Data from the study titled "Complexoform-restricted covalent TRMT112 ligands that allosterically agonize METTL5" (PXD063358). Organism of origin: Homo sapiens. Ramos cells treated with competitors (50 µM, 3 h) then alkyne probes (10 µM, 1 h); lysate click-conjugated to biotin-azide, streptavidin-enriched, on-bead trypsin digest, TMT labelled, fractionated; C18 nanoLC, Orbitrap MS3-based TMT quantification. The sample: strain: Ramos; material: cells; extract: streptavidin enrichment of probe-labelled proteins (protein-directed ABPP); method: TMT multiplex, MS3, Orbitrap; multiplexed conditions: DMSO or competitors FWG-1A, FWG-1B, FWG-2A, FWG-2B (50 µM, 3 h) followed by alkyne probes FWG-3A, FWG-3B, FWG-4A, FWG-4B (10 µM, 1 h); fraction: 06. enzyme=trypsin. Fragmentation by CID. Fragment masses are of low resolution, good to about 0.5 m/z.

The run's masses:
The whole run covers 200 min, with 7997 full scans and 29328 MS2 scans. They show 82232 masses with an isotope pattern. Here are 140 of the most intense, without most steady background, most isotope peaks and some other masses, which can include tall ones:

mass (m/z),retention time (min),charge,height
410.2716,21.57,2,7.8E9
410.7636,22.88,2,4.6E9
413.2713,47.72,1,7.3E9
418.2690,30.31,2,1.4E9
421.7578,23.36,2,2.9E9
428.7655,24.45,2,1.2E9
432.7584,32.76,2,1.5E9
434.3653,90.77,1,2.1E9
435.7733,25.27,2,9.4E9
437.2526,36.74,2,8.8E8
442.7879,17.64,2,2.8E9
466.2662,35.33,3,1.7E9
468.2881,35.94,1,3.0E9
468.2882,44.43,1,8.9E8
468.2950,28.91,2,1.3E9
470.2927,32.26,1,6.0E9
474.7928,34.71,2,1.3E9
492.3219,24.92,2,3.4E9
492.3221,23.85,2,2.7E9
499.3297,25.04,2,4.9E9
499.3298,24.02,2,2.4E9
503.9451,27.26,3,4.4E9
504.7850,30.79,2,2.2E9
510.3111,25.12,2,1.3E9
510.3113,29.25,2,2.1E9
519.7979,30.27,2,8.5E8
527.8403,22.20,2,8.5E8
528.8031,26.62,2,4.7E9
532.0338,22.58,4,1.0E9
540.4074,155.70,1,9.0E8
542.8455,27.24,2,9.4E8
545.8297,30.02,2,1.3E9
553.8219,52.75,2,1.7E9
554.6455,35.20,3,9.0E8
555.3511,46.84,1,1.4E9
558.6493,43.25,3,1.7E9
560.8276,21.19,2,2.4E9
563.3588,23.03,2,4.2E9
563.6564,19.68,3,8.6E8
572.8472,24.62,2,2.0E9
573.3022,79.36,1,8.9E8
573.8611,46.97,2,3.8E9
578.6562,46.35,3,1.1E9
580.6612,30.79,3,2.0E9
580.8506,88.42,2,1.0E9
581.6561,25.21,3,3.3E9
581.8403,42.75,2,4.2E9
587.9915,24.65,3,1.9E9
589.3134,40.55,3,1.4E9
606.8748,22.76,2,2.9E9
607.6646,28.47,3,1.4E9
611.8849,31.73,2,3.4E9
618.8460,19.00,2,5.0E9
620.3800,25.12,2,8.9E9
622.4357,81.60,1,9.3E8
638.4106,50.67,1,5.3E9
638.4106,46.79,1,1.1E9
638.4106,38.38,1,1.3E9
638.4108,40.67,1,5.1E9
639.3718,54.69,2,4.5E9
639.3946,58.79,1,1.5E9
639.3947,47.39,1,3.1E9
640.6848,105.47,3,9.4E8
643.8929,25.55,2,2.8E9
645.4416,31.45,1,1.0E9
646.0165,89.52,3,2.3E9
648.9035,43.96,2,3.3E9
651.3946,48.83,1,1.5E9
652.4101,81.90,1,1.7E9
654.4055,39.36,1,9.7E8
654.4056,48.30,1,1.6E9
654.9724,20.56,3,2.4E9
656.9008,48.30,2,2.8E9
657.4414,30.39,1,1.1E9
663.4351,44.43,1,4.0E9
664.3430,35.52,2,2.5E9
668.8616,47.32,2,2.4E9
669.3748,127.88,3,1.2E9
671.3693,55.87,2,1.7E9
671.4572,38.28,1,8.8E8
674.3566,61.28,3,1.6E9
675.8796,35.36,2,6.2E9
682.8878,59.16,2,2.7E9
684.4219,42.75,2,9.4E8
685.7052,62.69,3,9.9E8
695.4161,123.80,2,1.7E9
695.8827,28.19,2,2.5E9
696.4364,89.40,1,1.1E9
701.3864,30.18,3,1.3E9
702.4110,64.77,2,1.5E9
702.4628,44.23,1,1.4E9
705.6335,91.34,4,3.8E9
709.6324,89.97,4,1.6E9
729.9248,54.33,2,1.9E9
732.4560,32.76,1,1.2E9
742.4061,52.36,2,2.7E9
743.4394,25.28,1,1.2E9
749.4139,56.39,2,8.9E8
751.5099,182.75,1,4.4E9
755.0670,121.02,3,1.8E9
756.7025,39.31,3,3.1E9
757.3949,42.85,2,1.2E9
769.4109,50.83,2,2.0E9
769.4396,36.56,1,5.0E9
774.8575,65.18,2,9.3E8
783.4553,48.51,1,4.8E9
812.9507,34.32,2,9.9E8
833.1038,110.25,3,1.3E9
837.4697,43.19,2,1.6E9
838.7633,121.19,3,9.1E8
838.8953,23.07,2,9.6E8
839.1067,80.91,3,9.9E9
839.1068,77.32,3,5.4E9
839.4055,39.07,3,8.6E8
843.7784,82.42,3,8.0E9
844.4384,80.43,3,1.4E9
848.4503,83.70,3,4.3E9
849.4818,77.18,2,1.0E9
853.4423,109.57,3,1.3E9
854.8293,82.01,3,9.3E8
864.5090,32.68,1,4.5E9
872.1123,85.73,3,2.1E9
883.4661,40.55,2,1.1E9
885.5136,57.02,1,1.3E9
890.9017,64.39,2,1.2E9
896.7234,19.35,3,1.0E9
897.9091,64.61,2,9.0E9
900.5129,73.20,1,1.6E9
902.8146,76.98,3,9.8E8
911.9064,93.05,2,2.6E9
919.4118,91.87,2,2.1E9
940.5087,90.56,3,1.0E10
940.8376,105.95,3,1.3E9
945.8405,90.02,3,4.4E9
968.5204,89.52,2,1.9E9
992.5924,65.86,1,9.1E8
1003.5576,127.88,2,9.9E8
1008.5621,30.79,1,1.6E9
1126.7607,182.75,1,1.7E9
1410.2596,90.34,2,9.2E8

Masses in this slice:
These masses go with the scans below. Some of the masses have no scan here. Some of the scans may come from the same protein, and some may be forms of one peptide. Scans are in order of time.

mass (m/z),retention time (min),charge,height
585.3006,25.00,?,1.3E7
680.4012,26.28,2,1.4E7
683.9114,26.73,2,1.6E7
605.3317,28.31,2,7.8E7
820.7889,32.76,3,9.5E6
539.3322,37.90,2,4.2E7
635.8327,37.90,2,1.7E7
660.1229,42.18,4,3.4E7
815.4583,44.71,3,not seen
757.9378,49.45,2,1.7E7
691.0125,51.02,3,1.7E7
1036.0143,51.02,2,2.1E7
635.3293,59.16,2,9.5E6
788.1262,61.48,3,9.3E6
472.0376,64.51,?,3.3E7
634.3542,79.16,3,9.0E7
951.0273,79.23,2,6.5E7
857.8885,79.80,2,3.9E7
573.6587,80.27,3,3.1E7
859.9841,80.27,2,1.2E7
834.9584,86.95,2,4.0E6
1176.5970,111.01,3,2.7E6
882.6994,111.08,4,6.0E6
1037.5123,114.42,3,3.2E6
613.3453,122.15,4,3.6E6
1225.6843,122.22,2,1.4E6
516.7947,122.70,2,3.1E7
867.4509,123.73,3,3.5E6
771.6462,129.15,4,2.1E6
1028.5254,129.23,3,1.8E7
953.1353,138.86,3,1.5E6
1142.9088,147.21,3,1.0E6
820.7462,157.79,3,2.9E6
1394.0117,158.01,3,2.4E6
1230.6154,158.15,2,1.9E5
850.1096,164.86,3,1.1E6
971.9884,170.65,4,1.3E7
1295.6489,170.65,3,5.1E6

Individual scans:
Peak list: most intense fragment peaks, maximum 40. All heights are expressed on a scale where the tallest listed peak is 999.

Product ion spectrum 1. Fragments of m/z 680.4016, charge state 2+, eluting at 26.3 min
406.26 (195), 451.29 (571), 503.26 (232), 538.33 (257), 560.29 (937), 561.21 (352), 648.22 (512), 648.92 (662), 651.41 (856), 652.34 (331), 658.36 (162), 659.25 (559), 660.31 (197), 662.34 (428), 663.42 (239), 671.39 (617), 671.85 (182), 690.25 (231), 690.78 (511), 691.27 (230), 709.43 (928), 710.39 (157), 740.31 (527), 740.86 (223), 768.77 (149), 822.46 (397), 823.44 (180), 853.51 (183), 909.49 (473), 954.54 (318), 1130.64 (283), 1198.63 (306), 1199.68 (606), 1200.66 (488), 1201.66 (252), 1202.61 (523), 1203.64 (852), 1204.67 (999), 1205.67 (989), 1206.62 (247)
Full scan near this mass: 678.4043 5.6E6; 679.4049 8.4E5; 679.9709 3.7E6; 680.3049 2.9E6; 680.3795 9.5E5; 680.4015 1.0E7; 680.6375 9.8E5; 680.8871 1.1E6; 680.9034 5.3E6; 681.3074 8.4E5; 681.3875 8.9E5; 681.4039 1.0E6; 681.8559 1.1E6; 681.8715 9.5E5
Peptide: [TMTpro]-TTSDLSK[TMTpro] [almost certain]
Fragment annotation: 451.29 y1+; 538.33 y2+; 651.41 y3+; 853.51 y5+; 954.54 y6+; 406.26 b1+; 709.43 b4+; 822.46 b5+; 909.49 b6+; 671.39 prec-H2O++; 652.34 y3+ iso1; 710.39 b4+ iso1; 823.44 b5+ iso1

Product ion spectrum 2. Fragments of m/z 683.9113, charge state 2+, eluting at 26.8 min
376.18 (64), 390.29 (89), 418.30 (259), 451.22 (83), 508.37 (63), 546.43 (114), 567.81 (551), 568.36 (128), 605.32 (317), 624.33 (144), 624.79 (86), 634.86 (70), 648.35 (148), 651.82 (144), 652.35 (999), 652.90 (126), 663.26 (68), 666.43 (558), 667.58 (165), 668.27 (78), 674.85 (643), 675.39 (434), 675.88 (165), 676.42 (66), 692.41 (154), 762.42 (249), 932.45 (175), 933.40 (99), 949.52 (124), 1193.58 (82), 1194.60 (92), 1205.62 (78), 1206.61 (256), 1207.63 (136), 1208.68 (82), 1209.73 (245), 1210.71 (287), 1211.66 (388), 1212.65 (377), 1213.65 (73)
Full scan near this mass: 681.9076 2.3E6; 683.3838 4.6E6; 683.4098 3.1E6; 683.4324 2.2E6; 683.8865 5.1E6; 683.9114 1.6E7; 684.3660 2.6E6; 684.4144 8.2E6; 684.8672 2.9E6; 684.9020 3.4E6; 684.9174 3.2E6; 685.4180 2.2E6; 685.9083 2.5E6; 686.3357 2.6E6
Peptide: [TMTpro]-IQESPGK[TMTpro] [highly likely]
Fragment annotation: 451.22 y1+; 508.37 y2+; 605.32 y3+; 692.41 y4+; 949.52 y6+; 418.30 b1+; 546.43 b2+; 762.42 b4+; 932.45 y6-NH3+; 390.29 a1+; 674.85 prec-H2O++; 933.40 y6-NH3+ iso1

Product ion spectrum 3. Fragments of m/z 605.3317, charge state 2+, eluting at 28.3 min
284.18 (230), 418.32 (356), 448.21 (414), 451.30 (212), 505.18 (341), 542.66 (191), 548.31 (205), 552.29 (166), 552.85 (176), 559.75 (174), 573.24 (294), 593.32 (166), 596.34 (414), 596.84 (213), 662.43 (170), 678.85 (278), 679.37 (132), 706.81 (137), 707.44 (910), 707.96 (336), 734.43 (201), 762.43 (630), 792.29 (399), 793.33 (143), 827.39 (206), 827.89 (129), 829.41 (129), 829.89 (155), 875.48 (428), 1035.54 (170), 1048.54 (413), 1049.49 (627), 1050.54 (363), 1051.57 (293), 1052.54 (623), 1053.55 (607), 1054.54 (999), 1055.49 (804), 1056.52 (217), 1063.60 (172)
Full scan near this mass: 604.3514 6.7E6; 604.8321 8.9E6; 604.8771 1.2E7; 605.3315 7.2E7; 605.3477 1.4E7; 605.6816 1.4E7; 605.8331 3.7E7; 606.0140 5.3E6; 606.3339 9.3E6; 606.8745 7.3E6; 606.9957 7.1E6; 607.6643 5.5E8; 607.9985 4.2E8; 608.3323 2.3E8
Peptide: [TMTpro]-LSQEIC[Carbamidomethyl]R [highly likely]
Fragment annotation: 448.21 y3+; 792.29 y6+; 418.32 b1+; 505.18 b2+; 762.43 b4+; 875.48 b5+; 1035.54 b6+; 734.43 a4+; 596.34 prec-H2O++; 793.33 y6+ iso1

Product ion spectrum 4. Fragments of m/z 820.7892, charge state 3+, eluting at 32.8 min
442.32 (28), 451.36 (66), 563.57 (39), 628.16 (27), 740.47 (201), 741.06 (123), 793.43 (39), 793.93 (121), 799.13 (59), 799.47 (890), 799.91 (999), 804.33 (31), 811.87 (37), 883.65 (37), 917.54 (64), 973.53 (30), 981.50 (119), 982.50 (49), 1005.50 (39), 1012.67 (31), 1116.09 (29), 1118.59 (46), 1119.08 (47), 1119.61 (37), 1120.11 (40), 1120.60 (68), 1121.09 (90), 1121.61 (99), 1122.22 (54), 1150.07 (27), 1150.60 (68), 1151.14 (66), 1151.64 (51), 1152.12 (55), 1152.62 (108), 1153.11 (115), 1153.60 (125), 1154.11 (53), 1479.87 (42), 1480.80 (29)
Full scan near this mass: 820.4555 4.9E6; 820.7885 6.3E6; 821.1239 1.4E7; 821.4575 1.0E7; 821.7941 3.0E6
Peptide: [TMTpro]-AEM[Oxidation]SNGAPQELEK[TMTpro]K[TMTpro] [highly likely]
Fragment annotation: 451.36 y1+; 883.65 y2+; 442.32 y2++; 1012.67 y3+; 563.57 y4++; 628.16 y5++; 1479.87 y7+; 740.47 y7++; 981.50 b7+; 1005.50 b13++; 982.50 b7+ iso1; 1480.80 y7+ iso1

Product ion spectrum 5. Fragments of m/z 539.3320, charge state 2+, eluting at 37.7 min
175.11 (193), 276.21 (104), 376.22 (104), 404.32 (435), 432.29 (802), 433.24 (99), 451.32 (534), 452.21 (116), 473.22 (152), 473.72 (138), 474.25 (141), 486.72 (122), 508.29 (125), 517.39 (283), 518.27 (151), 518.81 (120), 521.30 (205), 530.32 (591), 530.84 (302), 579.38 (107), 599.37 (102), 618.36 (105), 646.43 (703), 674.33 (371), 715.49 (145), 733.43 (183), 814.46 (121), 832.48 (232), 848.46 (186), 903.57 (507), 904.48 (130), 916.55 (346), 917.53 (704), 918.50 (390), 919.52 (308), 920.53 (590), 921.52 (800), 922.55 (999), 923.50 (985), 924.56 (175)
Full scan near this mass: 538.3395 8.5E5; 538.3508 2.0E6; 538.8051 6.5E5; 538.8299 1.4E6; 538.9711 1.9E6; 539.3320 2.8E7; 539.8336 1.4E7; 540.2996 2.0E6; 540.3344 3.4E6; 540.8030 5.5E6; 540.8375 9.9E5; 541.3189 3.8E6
Peptide: [TMTpro]-VLESVAR [almost certain]
Fragment annotation: 175.11 y1+; 432.29 y4+; 674.33 y6+; 404.32 b1+; 517.39 b2+; 646.43 b3+; 733.43 b4+; 832.48 b5+; 903.57 b6+; 715.49 b4-H2O+; 814.46 b5-H2O+; 376.22 a1+; 618.36 a3+; 530.32 prec-H2O++; 433.24 y4+ iso1; 904.48 b6+ iso1

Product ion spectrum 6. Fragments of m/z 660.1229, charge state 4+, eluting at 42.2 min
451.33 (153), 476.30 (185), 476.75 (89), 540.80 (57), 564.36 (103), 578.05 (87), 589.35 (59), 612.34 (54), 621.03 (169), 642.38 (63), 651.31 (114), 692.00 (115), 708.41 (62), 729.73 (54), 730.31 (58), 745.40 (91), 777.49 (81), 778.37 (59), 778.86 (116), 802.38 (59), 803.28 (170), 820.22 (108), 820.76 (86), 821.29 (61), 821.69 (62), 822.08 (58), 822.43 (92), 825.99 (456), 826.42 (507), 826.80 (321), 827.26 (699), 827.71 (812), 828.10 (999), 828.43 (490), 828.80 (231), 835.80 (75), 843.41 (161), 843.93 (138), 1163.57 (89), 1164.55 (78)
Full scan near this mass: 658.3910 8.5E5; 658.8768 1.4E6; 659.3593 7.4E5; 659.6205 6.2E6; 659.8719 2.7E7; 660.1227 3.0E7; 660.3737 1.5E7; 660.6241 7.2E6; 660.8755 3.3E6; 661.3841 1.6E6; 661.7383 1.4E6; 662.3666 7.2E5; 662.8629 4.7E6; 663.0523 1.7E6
Peptide: [TMTpro]-VK[TMTpro]DEYSERDENVLK[TMTpro] isolated at M+1 [highly likely]
Fragment annotation: 451.33 y1+; 564.36 y2+; 777.49 y4+; 589.35 y7++; 778.86 y10++; 843.41 y11++; 745.40 y13+++; 476.30 b3++; 540.80 b4++; 730.31 b7++; 621.03 b10+++; 692.00 b12+++

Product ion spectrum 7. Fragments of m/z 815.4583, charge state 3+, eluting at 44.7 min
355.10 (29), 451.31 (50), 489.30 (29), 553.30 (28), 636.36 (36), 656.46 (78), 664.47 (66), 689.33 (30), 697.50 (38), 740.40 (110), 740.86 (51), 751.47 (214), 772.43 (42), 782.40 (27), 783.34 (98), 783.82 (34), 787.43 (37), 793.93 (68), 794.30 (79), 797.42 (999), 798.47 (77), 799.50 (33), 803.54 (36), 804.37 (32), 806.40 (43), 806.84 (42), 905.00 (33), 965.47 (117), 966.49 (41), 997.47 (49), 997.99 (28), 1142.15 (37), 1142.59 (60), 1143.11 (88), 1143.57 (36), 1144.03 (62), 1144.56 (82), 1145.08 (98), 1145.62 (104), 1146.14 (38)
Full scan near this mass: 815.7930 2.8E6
Relative to scan 4, the neutral mass is about 15.99 Da lighter. The peaks in common include scan 4's y1+ and y7++. Moved by the same mass, divided by the ion's charge: scan 4's b7+ to 965.47, b13++ to 997.47.
Peptide: [TMTpro]-AEMSNGAPQELEK[TMTpro]K[TMTpro] [highly likely]
Fragment annotation: 451.31 y1+; 740.40 y7++; 905.00 y11++; 636.36 b3+; 965.47 b7+; 997.47 b13++; 966.49 b7+ iso1

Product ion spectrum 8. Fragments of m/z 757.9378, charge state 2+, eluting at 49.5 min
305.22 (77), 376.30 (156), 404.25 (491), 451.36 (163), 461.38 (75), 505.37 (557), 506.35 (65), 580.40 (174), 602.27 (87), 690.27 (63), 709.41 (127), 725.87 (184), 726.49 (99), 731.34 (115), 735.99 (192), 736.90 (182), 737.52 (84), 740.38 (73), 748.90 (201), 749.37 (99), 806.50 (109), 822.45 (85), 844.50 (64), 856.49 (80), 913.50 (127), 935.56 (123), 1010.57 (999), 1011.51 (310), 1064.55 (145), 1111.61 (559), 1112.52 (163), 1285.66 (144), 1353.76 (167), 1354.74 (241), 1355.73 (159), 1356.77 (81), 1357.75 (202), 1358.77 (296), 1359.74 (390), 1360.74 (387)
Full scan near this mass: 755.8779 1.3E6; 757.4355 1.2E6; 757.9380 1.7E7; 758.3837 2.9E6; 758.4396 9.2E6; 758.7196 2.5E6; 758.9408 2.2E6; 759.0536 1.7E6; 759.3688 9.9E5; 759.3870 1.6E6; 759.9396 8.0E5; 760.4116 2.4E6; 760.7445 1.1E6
Peptide: [TMTpro]-VTPGFEEK[TMTpro] [almost certain]
Fragment annotation: 451.36 y1+; 580.40 y2+; 709.41 y3+; 856.49 y4+; 913.50 y5+; 1010.57 y6+; 1111.61 y7+; 404.25 b1+; 505.37 b2+; 602.27 b3+; 806.50 b5+; 935.56 b6+; 1064.55 b7+; 376.30 a1+; 748.90 prec-H2O++; 506.35 b2+ iso1; 1011.51 y6+ iso1; 1112.52 y7+ iso1

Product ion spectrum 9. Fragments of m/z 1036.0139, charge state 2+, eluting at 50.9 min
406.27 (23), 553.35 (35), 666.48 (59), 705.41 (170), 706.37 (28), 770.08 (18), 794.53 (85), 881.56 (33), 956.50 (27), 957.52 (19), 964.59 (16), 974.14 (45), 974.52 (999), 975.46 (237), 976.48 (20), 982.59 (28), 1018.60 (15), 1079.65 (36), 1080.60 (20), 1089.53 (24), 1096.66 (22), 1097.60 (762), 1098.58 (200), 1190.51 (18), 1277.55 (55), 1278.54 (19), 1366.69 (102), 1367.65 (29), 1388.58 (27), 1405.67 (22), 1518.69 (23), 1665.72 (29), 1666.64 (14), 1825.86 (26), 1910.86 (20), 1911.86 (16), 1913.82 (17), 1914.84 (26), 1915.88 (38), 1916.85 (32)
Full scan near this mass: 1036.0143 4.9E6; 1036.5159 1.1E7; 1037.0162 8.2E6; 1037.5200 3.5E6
Peptide: [TMTpro]-TFLQSTDPGDTASAEAR [almost certain]
Fragment annotation: 705.41 y7+; 974.52 y10+; 1089.53 y11+; 1190.51 y12+; 1277.55 y13+; 1405.67 y14+; 1518.69 y15+; 1665.72 y16+; 406.27 b1+; 553.35 b2+; 666.48 b3+; 794.53 b4+; 881.56 b5+; 982.59 b6+; 1097.60 b7+; 1366.69 b10+; 1825.86 b15+; 956.50 y10-H2O+; 1388.58 y14-NH3+; 964.59 b6-H2O+; 1079.65 b7-H2O+; 706.37 y7+ iso1; 975.46 y10+ iso1; 1098.58 b7+ iso1; 1278.54 y13+ iso1; 1367.65 b10+ iso1; 1666.64 y16+ iso1

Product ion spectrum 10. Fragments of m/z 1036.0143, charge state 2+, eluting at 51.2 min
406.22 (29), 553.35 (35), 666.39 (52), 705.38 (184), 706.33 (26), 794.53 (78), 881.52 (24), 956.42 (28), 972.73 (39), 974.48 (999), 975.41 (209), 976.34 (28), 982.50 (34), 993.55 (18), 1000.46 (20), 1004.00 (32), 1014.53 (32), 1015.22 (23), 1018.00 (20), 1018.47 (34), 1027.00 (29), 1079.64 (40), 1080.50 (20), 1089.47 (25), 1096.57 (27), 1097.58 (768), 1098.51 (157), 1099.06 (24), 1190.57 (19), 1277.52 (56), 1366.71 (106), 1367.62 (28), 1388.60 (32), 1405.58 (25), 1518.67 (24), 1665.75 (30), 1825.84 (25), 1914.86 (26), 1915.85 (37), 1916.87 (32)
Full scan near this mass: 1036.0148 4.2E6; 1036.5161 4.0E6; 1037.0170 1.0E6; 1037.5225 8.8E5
The same precursor as scan 9 and at about the same time. The peaks in common include scan 9's y7+, y10+, y11+, y12+, y13+, y14+, y15+ and y16+.
Peptide: [TMTpro]-TFLQSTDPGDTASAEAR [almost certain]
Fragment annotation: 705.38 y7+; 974.48 y10+; 1089.47 y11+; 1190.57 y12+; 1277.52 y13+; 1405.58 y14+; 1518.67 y15+; 1665.75 y16+; 406.22 b1+; 553.35 b2+; 666.39 b3+; 794.53 b4+; 881.52 b5+; 982.50 b6+; 1097.58 b7+; 1366.71 b10+; 1825.84 b15+; 956.42 y10-H2O+; 1388.60 y14-NH3+; 1079.64 b7-H2O+; 1027.00 prec-H2O++; 706.33 y7+ iso1; 975.41 y10+ iso1; 1098.51 b7+ iso1; 1367.62 b10+ iso1

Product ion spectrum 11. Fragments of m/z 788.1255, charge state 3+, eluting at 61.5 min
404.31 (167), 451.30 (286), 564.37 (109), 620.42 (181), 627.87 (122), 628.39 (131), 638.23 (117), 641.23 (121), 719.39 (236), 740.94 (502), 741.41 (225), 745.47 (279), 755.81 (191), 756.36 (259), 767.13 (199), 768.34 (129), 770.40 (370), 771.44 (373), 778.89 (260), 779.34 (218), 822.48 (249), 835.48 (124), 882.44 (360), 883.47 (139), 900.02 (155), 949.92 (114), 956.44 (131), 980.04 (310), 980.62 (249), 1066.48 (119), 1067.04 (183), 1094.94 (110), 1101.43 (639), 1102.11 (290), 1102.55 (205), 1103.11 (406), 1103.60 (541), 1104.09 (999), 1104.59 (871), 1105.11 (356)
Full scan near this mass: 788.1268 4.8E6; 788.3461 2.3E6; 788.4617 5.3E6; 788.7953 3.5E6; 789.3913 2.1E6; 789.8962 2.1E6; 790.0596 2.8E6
Peptide: [TMTpro]-VSEVYPEK[TMTpro]EELK[TMTpro] [almost certain]
Fragment annotation: 451.30 y1+; 564.37 y2+; 822.48 y4+; 627.87 y5++; 740.94 y7++; 980.04 y11++; 404.31 b1+; 620.42 b3+; 719.39 b4+; 882.44 b5+; 771.44 b8++; 835.48 b9++; 900.02 b10++; 956.44 b11++; 883.47 b5+ iso1

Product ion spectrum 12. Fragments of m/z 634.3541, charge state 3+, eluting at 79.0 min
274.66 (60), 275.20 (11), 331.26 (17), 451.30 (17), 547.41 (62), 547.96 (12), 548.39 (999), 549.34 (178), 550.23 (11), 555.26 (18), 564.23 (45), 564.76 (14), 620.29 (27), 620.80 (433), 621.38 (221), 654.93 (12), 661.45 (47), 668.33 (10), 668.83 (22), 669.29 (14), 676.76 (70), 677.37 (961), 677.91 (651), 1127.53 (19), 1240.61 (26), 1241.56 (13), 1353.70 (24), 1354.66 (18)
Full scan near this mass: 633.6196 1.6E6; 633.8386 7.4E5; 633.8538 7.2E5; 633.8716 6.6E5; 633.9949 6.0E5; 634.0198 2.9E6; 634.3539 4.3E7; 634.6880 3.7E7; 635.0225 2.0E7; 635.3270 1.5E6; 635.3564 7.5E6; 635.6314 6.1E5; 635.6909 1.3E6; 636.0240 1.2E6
Peptide: [TMTpro]-ETFEDSNLIPK[TMTpro] [highly likely]
Fragment annotation: 451.30 y1+; 548.39 y2+; 274.66 y2++; 661.45 y3+; 1127.53 b7+; 564.23 b7++; 1240.61 b8+; 620.80 b8++; 1353.70 b9+; 677.37 b9++; 549.34 y2+ iso1; 1241.56 b8+ iso1; 1354.66 b9+ iso1

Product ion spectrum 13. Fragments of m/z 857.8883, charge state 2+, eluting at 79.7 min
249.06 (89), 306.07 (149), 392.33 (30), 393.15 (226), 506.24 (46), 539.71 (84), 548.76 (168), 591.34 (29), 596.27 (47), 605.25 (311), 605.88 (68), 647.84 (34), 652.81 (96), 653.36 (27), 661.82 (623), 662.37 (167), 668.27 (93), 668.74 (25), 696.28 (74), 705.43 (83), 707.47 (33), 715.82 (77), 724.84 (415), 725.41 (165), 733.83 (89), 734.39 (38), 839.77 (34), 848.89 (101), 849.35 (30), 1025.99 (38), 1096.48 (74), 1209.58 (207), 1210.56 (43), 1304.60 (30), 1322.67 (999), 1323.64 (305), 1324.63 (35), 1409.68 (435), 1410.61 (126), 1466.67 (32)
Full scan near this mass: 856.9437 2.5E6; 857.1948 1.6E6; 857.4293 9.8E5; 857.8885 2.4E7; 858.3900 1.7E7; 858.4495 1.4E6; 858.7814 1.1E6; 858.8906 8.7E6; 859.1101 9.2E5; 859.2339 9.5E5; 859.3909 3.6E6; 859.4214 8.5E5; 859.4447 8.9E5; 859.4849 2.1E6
Peptide: unassigned

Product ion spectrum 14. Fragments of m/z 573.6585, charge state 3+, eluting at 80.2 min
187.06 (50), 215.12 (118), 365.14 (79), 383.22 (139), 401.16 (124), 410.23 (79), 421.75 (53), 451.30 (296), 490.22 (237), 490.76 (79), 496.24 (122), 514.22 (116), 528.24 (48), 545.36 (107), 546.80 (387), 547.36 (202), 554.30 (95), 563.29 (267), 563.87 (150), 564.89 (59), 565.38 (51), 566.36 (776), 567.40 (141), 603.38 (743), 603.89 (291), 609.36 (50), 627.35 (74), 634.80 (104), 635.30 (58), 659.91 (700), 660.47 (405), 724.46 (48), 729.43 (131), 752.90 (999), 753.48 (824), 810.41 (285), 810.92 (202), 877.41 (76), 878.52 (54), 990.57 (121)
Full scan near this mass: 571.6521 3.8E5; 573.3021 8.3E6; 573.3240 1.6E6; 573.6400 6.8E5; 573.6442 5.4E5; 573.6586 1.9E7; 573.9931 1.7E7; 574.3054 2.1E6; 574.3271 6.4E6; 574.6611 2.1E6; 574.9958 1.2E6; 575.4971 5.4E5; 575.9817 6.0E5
Peptide: VDGEIILHLYDK[TMTpro] [almost certain]
Fragment annotation: 451.30 y1+; 566.36 y2+; 729.43 y3+; 421.75 y4++; 490.22 y5++; 546.80 y6++; 603.38 y7++; 659.91 y8++; 724.46 y9++; 752.90 y10++; 810.41 y11++; 215.12 b2+; 401.16 b4+; 514.22 b5+; 627.35 b6+; 877.41 b8+; 990.57 b9+; 634.80 b11++; 383.22 b4-H2O+; 609.36 b6-H2O+; 187.06 a2+; 496.24 b5-H2O+ or b9++; 567.40 y2+ iso1; 878.52 b8+ iso1

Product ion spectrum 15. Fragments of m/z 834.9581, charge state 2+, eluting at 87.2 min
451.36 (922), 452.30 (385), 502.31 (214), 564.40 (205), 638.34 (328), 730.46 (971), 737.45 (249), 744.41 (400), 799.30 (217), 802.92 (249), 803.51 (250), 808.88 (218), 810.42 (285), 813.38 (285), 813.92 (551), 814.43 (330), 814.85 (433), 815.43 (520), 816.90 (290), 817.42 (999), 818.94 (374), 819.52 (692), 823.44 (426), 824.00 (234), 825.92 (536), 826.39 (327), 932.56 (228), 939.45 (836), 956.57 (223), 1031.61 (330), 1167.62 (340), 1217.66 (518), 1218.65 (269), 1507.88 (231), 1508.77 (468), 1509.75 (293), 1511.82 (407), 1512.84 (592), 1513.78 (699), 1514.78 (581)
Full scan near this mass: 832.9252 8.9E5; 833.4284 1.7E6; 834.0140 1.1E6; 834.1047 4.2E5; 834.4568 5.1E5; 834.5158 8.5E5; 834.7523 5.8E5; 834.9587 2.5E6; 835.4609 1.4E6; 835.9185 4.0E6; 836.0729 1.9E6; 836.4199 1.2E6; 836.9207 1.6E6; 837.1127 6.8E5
Peptide: [TMTpro]-FGEVSDVEIITR [almost certain]
Fragment annotation: 502.31 y4+; 730.46 y6+; 932.56 y8+; 1031.61 y9+; 1217.66 y11+; 638.34 b3+; 737.45 b4+; 939.45 b6+; 1167.62 b8+; 825.92 prec-H2O++; 1218.65 y11+ iso1

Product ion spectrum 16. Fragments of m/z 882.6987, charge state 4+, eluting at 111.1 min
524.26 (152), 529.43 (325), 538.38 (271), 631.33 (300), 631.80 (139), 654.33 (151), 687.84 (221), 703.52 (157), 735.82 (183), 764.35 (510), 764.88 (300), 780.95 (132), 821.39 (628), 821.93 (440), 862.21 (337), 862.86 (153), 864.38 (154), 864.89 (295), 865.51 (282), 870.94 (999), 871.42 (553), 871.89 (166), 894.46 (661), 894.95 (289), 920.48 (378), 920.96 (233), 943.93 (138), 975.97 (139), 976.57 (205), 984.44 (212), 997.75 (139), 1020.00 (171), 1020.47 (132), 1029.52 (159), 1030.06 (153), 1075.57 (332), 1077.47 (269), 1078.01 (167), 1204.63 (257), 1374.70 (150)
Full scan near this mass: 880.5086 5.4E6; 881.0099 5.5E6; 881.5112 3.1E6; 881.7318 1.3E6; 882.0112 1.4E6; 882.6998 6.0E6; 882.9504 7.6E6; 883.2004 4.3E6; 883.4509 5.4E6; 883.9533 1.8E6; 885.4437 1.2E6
Peptide: [TMTpro]-DLGLGDTVEGLDAQVVNGYM[Oxidation]IHDQESK[TMTpro] [almost certain]
Fragment annotation: 538.38 y2+; 524.26 y6++; 654.33 y8++; 735.82 y9++; 764.35 y10++; 821.39 y11++; 870.94 y12++; 920.48 y13++; 984.44 y14++; 1020.00 y15++; 1077.47 y16++; 703.52 b4+; 976.57 b7+; 1075.57 b8+; 1204.63 b9+; 1374.70 b11+; 780.95 b13++; 894.46 b15++; 943.93 b16++; 1029.52 b18++ or y6-H2O+

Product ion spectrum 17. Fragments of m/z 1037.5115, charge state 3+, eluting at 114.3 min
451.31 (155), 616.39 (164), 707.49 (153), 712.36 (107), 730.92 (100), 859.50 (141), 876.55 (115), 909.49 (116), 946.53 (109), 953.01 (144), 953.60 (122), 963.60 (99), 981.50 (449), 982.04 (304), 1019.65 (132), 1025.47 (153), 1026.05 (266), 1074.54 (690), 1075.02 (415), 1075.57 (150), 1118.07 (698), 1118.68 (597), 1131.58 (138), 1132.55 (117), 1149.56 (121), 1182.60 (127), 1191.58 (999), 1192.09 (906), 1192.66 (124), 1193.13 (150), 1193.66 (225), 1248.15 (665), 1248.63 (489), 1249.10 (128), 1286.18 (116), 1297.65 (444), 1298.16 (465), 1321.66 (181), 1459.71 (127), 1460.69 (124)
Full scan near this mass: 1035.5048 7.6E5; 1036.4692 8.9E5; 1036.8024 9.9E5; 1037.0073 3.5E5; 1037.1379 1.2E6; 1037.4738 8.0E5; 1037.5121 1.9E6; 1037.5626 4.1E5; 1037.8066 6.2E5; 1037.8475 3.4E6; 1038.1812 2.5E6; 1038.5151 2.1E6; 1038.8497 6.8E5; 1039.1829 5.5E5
Peptide: NTDSVVIFSGEGSDELTQGYIYFHK[TMTpro] [highly likely]
Fragment annotation: 451.31 y1+; 730.92 y9++; 909.49 y12++; 953.01 y13++; 981.50 y14++; 1074.54 y16++; 1118.07 y17++; 1191.58 y18++; 1248.15 y19++; 1297.65 y20++; 963.60 b9+; 1149.56 b11+; 1182.60 y18-H2O++; 712.36 b7-NH3+; 946.53 b9-NH3+; 1131.58 b11-H2O+; 1321.66 b24-H2O++; 616.39 b6+ or y7++; 859.50 b8-NH3+ or y20-H2O+++; 876.55 b8+ or b17++

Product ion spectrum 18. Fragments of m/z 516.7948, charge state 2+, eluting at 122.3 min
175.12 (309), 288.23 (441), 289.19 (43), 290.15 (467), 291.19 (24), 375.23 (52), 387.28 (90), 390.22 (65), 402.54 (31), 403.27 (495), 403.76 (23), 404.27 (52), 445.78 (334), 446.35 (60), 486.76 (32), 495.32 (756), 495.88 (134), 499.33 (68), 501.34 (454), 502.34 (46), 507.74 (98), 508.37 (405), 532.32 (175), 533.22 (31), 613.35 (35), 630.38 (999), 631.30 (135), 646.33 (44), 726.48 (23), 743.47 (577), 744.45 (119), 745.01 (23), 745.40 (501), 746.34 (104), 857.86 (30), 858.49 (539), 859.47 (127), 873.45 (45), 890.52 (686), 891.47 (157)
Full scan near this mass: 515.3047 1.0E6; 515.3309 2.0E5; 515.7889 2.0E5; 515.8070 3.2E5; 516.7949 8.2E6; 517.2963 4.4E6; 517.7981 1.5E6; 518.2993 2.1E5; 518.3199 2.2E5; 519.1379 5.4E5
Peptide: no confident match

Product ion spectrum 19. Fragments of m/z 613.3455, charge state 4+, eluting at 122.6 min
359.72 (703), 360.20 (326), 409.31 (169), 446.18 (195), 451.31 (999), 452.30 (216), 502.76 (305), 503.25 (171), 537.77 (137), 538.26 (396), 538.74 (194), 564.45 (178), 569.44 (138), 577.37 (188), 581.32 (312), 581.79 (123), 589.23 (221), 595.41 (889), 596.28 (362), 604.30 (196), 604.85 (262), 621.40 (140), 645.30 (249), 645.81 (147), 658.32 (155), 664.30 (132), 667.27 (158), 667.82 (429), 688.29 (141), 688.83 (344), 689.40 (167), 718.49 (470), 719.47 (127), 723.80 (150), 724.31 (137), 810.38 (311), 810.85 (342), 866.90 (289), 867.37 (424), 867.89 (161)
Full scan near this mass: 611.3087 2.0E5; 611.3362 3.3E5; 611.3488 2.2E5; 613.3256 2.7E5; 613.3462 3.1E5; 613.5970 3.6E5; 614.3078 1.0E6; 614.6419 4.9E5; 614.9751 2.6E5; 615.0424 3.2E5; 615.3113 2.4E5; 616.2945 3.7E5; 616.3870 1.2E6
Peptide: [TMTpro]-SEGALELADVSNELPGLK[TMTpro] [highly likely]
Fragment annotation: 451.31 y1+; 564.45 y2+; 621.40 y3+; 718.49 y4+; 359.72 y4++; 581.32 y8++; 723.80 y11++; 645.30 b10++; 810.85 b13++; 867.37 b14++; 503.25 b2-H2O+; 688.83 b11++ or y10++; 452.30 y1+ iso1; 719.47 y4+ iso1

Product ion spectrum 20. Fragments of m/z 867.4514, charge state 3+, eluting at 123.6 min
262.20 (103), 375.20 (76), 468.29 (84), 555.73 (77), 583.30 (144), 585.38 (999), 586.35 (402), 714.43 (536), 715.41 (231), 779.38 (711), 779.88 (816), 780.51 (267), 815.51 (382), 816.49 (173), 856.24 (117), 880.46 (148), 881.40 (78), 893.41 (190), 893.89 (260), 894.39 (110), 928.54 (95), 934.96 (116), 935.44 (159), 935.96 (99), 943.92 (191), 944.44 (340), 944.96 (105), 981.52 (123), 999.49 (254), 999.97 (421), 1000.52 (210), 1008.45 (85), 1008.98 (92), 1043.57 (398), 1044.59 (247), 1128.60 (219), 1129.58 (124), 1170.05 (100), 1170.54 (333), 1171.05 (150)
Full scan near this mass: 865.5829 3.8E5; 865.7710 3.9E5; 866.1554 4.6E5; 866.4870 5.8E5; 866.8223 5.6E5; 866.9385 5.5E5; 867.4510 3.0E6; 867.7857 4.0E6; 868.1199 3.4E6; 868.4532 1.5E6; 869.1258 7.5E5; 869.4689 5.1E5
Peptide: [TMTpro]-YDPSLTFSENVDLTEPIISR [almost certain]
Fragment annotation: 262.20 y2+; 375.20 y3+; 585.38 y5+; 714.43 y6+; 815.51 y7+; 928.54 y8+; 1043.57 y9+; 468.29 b1+; 583.30 b2+; 880.46 b5+; 981.52 b6+; 1128.60 b7+; 779.88 b11++; 893.89 b13++; 944.44 b14++; 1008.98 b15++; 1170.54 b18++; 934.96 b14-H2O++; 999.49 b15-H2O++; 586.35 y5+ iso1; 715.41 y6+ iso1; 816.49 y7+ iso1; 881.40 b5+ iso1; 1044.59 y9+ iso1; 1129.58 b7+ iso1

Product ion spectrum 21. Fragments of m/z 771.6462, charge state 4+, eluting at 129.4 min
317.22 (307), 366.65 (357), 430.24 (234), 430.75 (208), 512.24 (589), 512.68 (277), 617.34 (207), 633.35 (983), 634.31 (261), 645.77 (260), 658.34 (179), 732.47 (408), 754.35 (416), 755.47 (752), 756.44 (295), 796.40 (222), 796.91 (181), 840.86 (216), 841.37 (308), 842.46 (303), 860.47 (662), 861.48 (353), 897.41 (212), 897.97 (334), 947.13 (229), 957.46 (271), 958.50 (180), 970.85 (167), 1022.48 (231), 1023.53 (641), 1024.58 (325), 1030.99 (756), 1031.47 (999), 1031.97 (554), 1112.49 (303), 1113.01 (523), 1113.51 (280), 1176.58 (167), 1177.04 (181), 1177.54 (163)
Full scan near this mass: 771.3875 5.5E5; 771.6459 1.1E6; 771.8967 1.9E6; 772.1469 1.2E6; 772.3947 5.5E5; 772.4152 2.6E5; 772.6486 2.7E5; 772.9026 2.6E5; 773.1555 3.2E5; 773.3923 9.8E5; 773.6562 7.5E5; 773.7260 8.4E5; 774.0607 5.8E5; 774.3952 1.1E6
Peptide: [TMTpro]-EAQVQYPLQTFAIGM[Oxidation]EDSPDLLAAR [almost certain]
Fragment annotation: 317.22 y3+; 430.24 y4+; 658.34 y6+; 755.47 y7+; 957.46 y9+; 645.77 y12++; 1031.47 y19++; 1112.49 y20++; 1177.04 y21++; 633.35 b3+; 732.47 b4+; 860.47 b5+; 430.75 b5++; 1023.53 b6+; 841.37 b12++; 897.97 b13++; 617.34 y11++ or b8++; 1022.48 y19-NH3++ or y19-H2O++; 634.31 b3+ iso1; 756.44 y7+ iso1; 861.48 b5+ iso1; 958.50 y9+ iso1; 1024.58 b6+ iso1

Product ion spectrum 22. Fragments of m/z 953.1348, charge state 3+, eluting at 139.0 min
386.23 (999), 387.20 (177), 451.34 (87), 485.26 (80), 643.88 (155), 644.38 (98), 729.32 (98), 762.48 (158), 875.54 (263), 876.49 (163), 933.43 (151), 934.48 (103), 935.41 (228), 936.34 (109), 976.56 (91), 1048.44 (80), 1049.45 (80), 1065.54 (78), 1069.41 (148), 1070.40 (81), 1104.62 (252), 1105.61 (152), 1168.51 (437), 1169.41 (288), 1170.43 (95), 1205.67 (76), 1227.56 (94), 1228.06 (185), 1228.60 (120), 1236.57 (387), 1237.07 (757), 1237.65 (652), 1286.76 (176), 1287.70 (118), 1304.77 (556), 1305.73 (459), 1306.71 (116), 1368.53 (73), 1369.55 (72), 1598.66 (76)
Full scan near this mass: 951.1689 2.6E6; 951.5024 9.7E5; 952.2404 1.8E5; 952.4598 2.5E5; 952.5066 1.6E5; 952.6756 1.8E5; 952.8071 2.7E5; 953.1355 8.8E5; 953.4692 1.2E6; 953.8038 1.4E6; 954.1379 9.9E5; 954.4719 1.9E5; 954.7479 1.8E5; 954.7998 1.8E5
Peptide: [TMTpro]-TNEIITGATVGDFWDGFEDVPNR [almost certain]
Fragment annotation: 386.23 y3+; 485.26 y4+; 729.32 y6+; 933.43 y8+; 1048.44 y9+; 762.48 b4+; 875.54 b5+; 976.56 b6+; 1104.62 b8+; 1205.67 b9+; 1304.77 b10+; 1237.07 b20++; 1286.76 b10-H2O+; 1227.56 b20-H2O++; 387.20 y3+ iso1; 934.48 y8+ iso1; 1105.61 b8+ iso1; 1305.73 b10+ iso1

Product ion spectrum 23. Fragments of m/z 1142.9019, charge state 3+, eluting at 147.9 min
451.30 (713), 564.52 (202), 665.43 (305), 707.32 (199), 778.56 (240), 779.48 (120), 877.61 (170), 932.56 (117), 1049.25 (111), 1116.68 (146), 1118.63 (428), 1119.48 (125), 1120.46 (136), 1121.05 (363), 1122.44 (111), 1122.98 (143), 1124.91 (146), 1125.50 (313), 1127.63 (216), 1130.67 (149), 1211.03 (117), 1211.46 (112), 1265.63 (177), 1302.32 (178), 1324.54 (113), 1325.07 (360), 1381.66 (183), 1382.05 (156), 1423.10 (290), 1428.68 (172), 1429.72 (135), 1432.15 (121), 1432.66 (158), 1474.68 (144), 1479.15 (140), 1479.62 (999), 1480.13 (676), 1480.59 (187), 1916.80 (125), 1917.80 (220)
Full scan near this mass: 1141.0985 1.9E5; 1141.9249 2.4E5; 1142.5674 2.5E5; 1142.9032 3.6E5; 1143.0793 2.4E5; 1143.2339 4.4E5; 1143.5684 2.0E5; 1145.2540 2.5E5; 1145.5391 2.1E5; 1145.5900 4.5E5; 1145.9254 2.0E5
Peptide: [TMTpro]-LC[Carbamidomethyl]EPQWFYEETESSDDVEVLTLK[TMTpro] isolated at M+1 [almost certain]
Fragment annotation: 451.30 y1+; 564.52 y2+; 665.43 y3+; 778.56 y4+; 877.61 y5+; 707.32 b3+; 932.56 b5+; 1118.63 b6+; 1265.63 b7+; 1428.68 b8+; 1916.80 b12+; 1211.03 b17++; 1325.07 b19++; 1432.15 b21++; 1479.15 b22-H2O++; 1423.10 b21-H2O++ or b21-NH3++; 779.48 y4+ iso1; 1119.48 b6+ iso1; 1429.72 b8+ iso1

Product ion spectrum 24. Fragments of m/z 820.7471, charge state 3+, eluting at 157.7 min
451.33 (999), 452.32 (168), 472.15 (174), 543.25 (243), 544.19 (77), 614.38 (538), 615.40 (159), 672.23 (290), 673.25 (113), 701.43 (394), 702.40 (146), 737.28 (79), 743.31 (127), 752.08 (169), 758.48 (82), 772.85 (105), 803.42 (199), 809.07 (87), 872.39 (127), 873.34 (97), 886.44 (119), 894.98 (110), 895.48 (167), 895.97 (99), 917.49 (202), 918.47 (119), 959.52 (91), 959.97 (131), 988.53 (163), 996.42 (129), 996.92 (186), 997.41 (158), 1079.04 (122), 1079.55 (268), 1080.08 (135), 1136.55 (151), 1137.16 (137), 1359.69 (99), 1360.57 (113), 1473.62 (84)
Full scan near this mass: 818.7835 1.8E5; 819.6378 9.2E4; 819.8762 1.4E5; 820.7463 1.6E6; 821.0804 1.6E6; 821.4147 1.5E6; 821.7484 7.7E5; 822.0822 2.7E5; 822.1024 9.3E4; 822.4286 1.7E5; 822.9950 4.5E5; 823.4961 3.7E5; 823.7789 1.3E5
Peptide: [Acetyl]-M[Oxidation]NPAAEAEFNILLATDSYK[TMTpro] [almost certain]
Fragment annotation: 451.33 y1+; 614.38 y2+; 701.43 y3+; 917.49 y5+; 988.53 y6+; 895.48 y13++; 959.97 y14++; 1079.55 y17++; 1136.55 y18++; 472.15 b4+; 543.25 b5+; 672.23 b6+; 743.31 b7+; 872.39 b8+; 1359.69 b12+; 737.28 b13++; 772.85 b14++; 996.42 b18-H2O++; 452.32 y1+ iso1; 544.19 b5+ iso1; 615.40 y2+ iso1; 673.25 b6+ iso1; 702.40 y3+ iso1; 918.47 y5+ iso1

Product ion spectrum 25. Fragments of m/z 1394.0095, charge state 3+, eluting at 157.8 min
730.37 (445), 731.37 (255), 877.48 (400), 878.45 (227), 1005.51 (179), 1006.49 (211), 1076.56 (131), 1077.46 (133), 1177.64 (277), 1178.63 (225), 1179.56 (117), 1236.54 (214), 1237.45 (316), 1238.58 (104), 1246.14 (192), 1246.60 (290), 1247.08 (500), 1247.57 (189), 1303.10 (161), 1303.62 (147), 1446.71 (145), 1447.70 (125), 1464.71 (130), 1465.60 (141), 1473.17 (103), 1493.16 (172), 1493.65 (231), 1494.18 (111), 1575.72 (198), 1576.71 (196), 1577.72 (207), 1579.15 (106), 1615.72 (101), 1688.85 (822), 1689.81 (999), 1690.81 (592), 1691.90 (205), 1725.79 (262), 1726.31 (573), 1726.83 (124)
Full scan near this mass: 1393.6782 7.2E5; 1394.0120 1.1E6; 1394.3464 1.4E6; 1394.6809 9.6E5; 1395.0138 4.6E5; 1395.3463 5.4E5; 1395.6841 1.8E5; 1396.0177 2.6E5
Peptide: [TMTpro]-VTEDENDEPIEIPSEDDGTVLLSTVTAQFPGAC[Carbamidomethyl]GLR isolated at M+1 [more likely than not]; else [TMTpro]-VTEDENDEPIEIPSEDDGTVLLSTVTAQ[Deamidated]FPGAC[Carbamidomethyl]GLR [less likely]
The extra dalton could be deamidation or an isotope peak.
Fragment annotation for the leading candidate: 730.37 y7+; 877.48 y8+; 1005.51 y9+; 1076.56 y10+; 1177.64 y11+; 1464.71 y14+; 1577.72 y15+; 1246.60 y24++; 1303.10 y25++; 1236.54 b8+; 1446.71 b10+; 1575.72 b11+; 1688.85 b12+; 1725.79 b29++; 1178.63 y11+ iso1; 1465.60 y14+ iso1; 1576.71 b11+ iso1; 1689.81 b12+ iso1

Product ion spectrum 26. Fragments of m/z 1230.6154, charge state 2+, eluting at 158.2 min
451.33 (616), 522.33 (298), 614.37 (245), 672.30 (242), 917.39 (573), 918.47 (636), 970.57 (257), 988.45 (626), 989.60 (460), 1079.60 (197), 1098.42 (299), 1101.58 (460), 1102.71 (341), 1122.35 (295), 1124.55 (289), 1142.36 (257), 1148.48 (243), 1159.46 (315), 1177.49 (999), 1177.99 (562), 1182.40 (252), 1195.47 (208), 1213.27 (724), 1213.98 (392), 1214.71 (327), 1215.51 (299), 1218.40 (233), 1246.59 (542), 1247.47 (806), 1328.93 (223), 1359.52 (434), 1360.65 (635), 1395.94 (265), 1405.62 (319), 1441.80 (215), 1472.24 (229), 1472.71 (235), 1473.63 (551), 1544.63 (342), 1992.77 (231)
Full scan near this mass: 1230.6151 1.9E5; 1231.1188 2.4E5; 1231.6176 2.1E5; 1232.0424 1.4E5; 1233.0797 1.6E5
The same neutral mass as scan 24, at another charge and at about the same time. The peaks in common include scan 24's b6+, b12+, y1+, y2+, y5+ and y6+.
Peptide: [Acetyl]-M[Oxidation]NPAAEAEFNILLATDSYK[TMTpro] [highly likely]
Fragment annotation: 451.33 y1+; 614.37 y2+; 917.39 y5+; 988.45 y6+; 1101.58 y7+; 1214.71 y8+; 1441.80 y10+; 672.30 b6+; 1246.59 b11+; 1359.52 b12+; 1472.71 b13+; 970.57 y6-H2O+; 1992.77 b18-NH3+; 989.60 y6+ iso1; 1102.71 y7+ iso1; 1215.51 y8+ iso1

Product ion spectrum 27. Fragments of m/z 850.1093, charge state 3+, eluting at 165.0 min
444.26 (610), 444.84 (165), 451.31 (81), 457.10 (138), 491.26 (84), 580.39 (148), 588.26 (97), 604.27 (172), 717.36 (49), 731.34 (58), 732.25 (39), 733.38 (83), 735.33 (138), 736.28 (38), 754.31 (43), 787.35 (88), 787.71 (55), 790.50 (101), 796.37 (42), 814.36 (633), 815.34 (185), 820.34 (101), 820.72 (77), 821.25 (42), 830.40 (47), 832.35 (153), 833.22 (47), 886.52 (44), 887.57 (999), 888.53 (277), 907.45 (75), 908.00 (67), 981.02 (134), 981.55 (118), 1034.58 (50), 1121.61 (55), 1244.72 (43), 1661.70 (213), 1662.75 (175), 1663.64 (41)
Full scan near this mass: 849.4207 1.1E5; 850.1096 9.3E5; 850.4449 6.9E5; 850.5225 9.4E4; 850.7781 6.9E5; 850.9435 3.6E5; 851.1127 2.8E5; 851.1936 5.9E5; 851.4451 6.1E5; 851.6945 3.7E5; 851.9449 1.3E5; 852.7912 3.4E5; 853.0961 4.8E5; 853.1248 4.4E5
Peptide: EDPFVFIPEDDPLFPPIEK[TMTpro] [highly likely]
Fragment annotation: 451.31 y1+; 580.39 y2+; 790.50 y4+; 887.57 y5+; 444.26 y5++; 1034.58 y6+; 1244.72 y8+; 907.45 y13++; 981.02 y14++; 588.26 b5+; 735.33 b6+; 1661.70 b14+; 717.36 b6-H2O+; 830.40 b7-H2O+; 820.34 a7+; 736.28 b6+ iso1; 888.53 y5+ iso1; 1662.75 b14+ iso1

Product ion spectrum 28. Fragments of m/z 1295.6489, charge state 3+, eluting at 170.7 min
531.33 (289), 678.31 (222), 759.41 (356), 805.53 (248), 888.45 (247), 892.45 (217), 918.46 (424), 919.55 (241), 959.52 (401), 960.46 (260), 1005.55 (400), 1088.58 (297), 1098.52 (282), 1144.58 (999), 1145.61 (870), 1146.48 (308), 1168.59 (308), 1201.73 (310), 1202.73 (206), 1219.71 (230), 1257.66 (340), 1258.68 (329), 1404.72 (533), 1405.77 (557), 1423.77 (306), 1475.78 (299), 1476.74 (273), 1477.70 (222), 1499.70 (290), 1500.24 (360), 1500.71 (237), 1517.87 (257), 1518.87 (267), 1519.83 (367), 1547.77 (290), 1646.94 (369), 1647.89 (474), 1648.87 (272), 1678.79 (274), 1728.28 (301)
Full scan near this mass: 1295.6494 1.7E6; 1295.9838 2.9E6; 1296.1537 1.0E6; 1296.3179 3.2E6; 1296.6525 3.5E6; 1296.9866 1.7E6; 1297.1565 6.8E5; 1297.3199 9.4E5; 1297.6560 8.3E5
Peptide: [TMTpro]-ASGATILSTLANLEGEETFEAAM[Oxidation]LGQAEEVVQER [highly likely]
Fragment annotation: 531.33 y4+; 759.41 y6+; 888.45 y7+; 959.52 y8+; 1144.58 y10+; 1257.66 y11+; 1404.72 y12+; 1475.78 y13+; 1647.89 y30++; 805.53 b6+; 918.46 b7+; 1005.55 b8+; 1219.71 b10+; 1517.87 b13+; 1646.94 b14+; 1499.70 b27++; 1088.58 b9-H2O+; 1201.73 b10-H2O+; 919.55 b7+ iso1; 960.46 y8+ iso1; 1145.61 y10+ iso1; 1202.73 b10-H2O+ iso1; 1258.68 y11+ iso1; 1405.77 y12+ iso1; 1476.74 y13+ iso1; 1518.87 b13+ iso1

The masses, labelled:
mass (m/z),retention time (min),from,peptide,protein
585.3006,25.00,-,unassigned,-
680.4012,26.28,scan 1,[TMTpro]-TTSDLSK[TMTpro],KDM3A
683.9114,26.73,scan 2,[TMTpro]-IQESPGK[TMTpro],MCM2
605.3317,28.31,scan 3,[TMTpro]-LSQEIC[Carbamidomethyl]R,ACSF3
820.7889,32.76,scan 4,[TMTpro]-AEM[Oxidation]SNGAPQELEK[TMTpro]K[TMTpro],IKZF3
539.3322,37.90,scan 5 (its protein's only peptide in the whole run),[TMTpro]-VLESVAR,CISD2 (rests on one peptide)
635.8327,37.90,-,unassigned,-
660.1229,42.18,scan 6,[TMTpro]-VK[TMTpro]DEYSERDENVLK[TMTpro] isolated at M+1,IKZF3
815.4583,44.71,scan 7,[TMTpro]-AEMSNGAPQELEK[TMTpro]K[TMTpro],IKZF3
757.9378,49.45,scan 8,[TMTpro]-VTPGFEEK[TMTpro],ACSF3
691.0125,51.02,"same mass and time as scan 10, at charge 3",[TMTpro]-TFLQSTDPGDTASAEAR,IKZF3
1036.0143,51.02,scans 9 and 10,[TMTpro]-TFLQSTDPGDTASAEAR,IKZF3
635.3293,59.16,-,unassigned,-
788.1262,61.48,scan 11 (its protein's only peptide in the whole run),[TMTpro]-VSEVYPEK[TMTpro]EELK[TMTpro],SLC2A5 (rests on one peptide)
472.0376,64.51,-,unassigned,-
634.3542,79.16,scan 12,[TMTpro]-ETFEDSNLIPK[TMTpro],ASNS
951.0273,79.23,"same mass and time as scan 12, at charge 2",[TMTpro]-ETFEDSNLIPK[TMTpro],ASNS
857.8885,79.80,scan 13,unassigned,-
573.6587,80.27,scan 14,VDGEIILHLYDK[TMTpro],ASNS
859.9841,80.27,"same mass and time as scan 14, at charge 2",VDGEIILHLYDK[TMTpro],ASNS
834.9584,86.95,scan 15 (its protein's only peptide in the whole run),[TMTpro]-FGEVSDVEIITR,NOL8 (rests on one peptide)
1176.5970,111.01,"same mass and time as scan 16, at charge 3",[TMTpro]-DLGLGDTVEGLDAQVVNGYM[Oxidation]IHDQESK[TMTpro],SQLE
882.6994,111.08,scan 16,[TMTpro]-DLGLGDTVEGLDAQVVNGYM[Oxidation]IHDQESK[TMTpro],SQLE
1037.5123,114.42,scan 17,NTDSVVIFSGEGSDELTQGYIYFHK[TMTpro],ASNS
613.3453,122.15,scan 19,[TMTpro]-SEGALELADVSNELPGLK[TMTpro],NSUN2
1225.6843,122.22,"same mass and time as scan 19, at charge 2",[TMTpro]-SEGALELADVSNELPGLK[TMTpro],NSUN2
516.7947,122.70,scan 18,unassigned,-
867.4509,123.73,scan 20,[TMTpro]-YDPSLTFSENVDLTEPIISR,MCM2
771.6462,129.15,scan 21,[TMTpro]-EAQVQYPLQTFAIGM[Oxidation]EDSPDLLAAR,ASNS
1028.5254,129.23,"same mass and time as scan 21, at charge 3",[TMTpro]-EAQVQYPLQTFAIGM[Oxidation]EDSPDLLAAR,ASNS
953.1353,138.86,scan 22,[TMTpro]-TNEIITGATVGDFWDGFEDVPNR,KDM3A
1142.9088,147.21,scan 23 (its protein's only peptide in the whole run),[TMTpro]-LC[Carbamidomethyl]EPQWFYEETESSDDVEVLTLK[TMTpro] isolated at M+1,C8orf76 (rests on one peptide)
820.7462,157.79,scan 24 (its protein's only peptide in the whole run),[Acetyl]-M[Oxidation]NPAAEAEFNILLATDSYK[TMTpro],NAMPT (rests on one peptide)
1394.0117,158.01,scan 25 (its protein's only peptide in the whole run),[TMTpro]-VTEDENDEPIEIPSEDDGTVLLSTVTAQFPGAC[Carbamidomethyl]GLR isolated at M+1 (uncertain),"TARDBP, if the peptide is right (rests on one peptide)"
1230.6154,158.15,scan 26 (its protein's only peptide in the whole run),[Acetyl]-M[Oxidation]NPAAEAEFNILLATDSYK[TMTpro],NAMPT (rests on one peptide)
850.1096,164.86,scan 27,EDPFVFIPEDDPLFPPIEK[TMTpro],NSUN2
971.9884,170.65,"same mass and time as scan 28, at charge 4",[TMTpro]-ASGATILSTLANLEGEETFEAAM[Oxidation]LGQAEEVVQER,TCP1
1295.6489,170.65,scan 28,[TMTpro]-ASGATILSTLANLEGEETFEAAM[Oxidation]LGQAEEVVQER,TCP1

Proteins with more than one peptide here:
- Scans 1 and 22: 2 peptides of Lysine-specific demethylase 3A (KDM3A, Q9Y4C1). These scans cover residues 919-925 and 1011-1033 of its 1321 residues.
- Scans 2 and 20: 2 peptides of DNA replication licensing factor MCM2 (MCM2, P49736). These scans cover residues 378-384 and 637-656 of its 904 residues.
- Scans 3 and 8: 2 peptides of Malonate--CoA ligase ACSF3, mitochondrial (ACSF3, Q4G176). These scans cover residues 78-84 and 414-421 of its 576 residues.
- Scans 4, 6, 7, 9 and 10: 3 peptides of Zinc finger protein Aiolos (IKZF3, Q9UKT9). These scans cover residues 60-73, 226-242 and 349-362 of its 509 residues.
- Scans 12, 14, 17 and 21: 4 peptides of Asparagine synthetase [glutamine-hydrolyzing] (ASNS, P08243). These scans cover residues 96-107, 276-300, 355-379 and 450-460 of its 561 residues.
- Scans 19 and 27: 2 peptides of RNA cytosine C(5)-methyltransferase NSUN2 (NSUN2, Q08J23). These scans cover residues 339-356 and 517-535 of its 767 residues.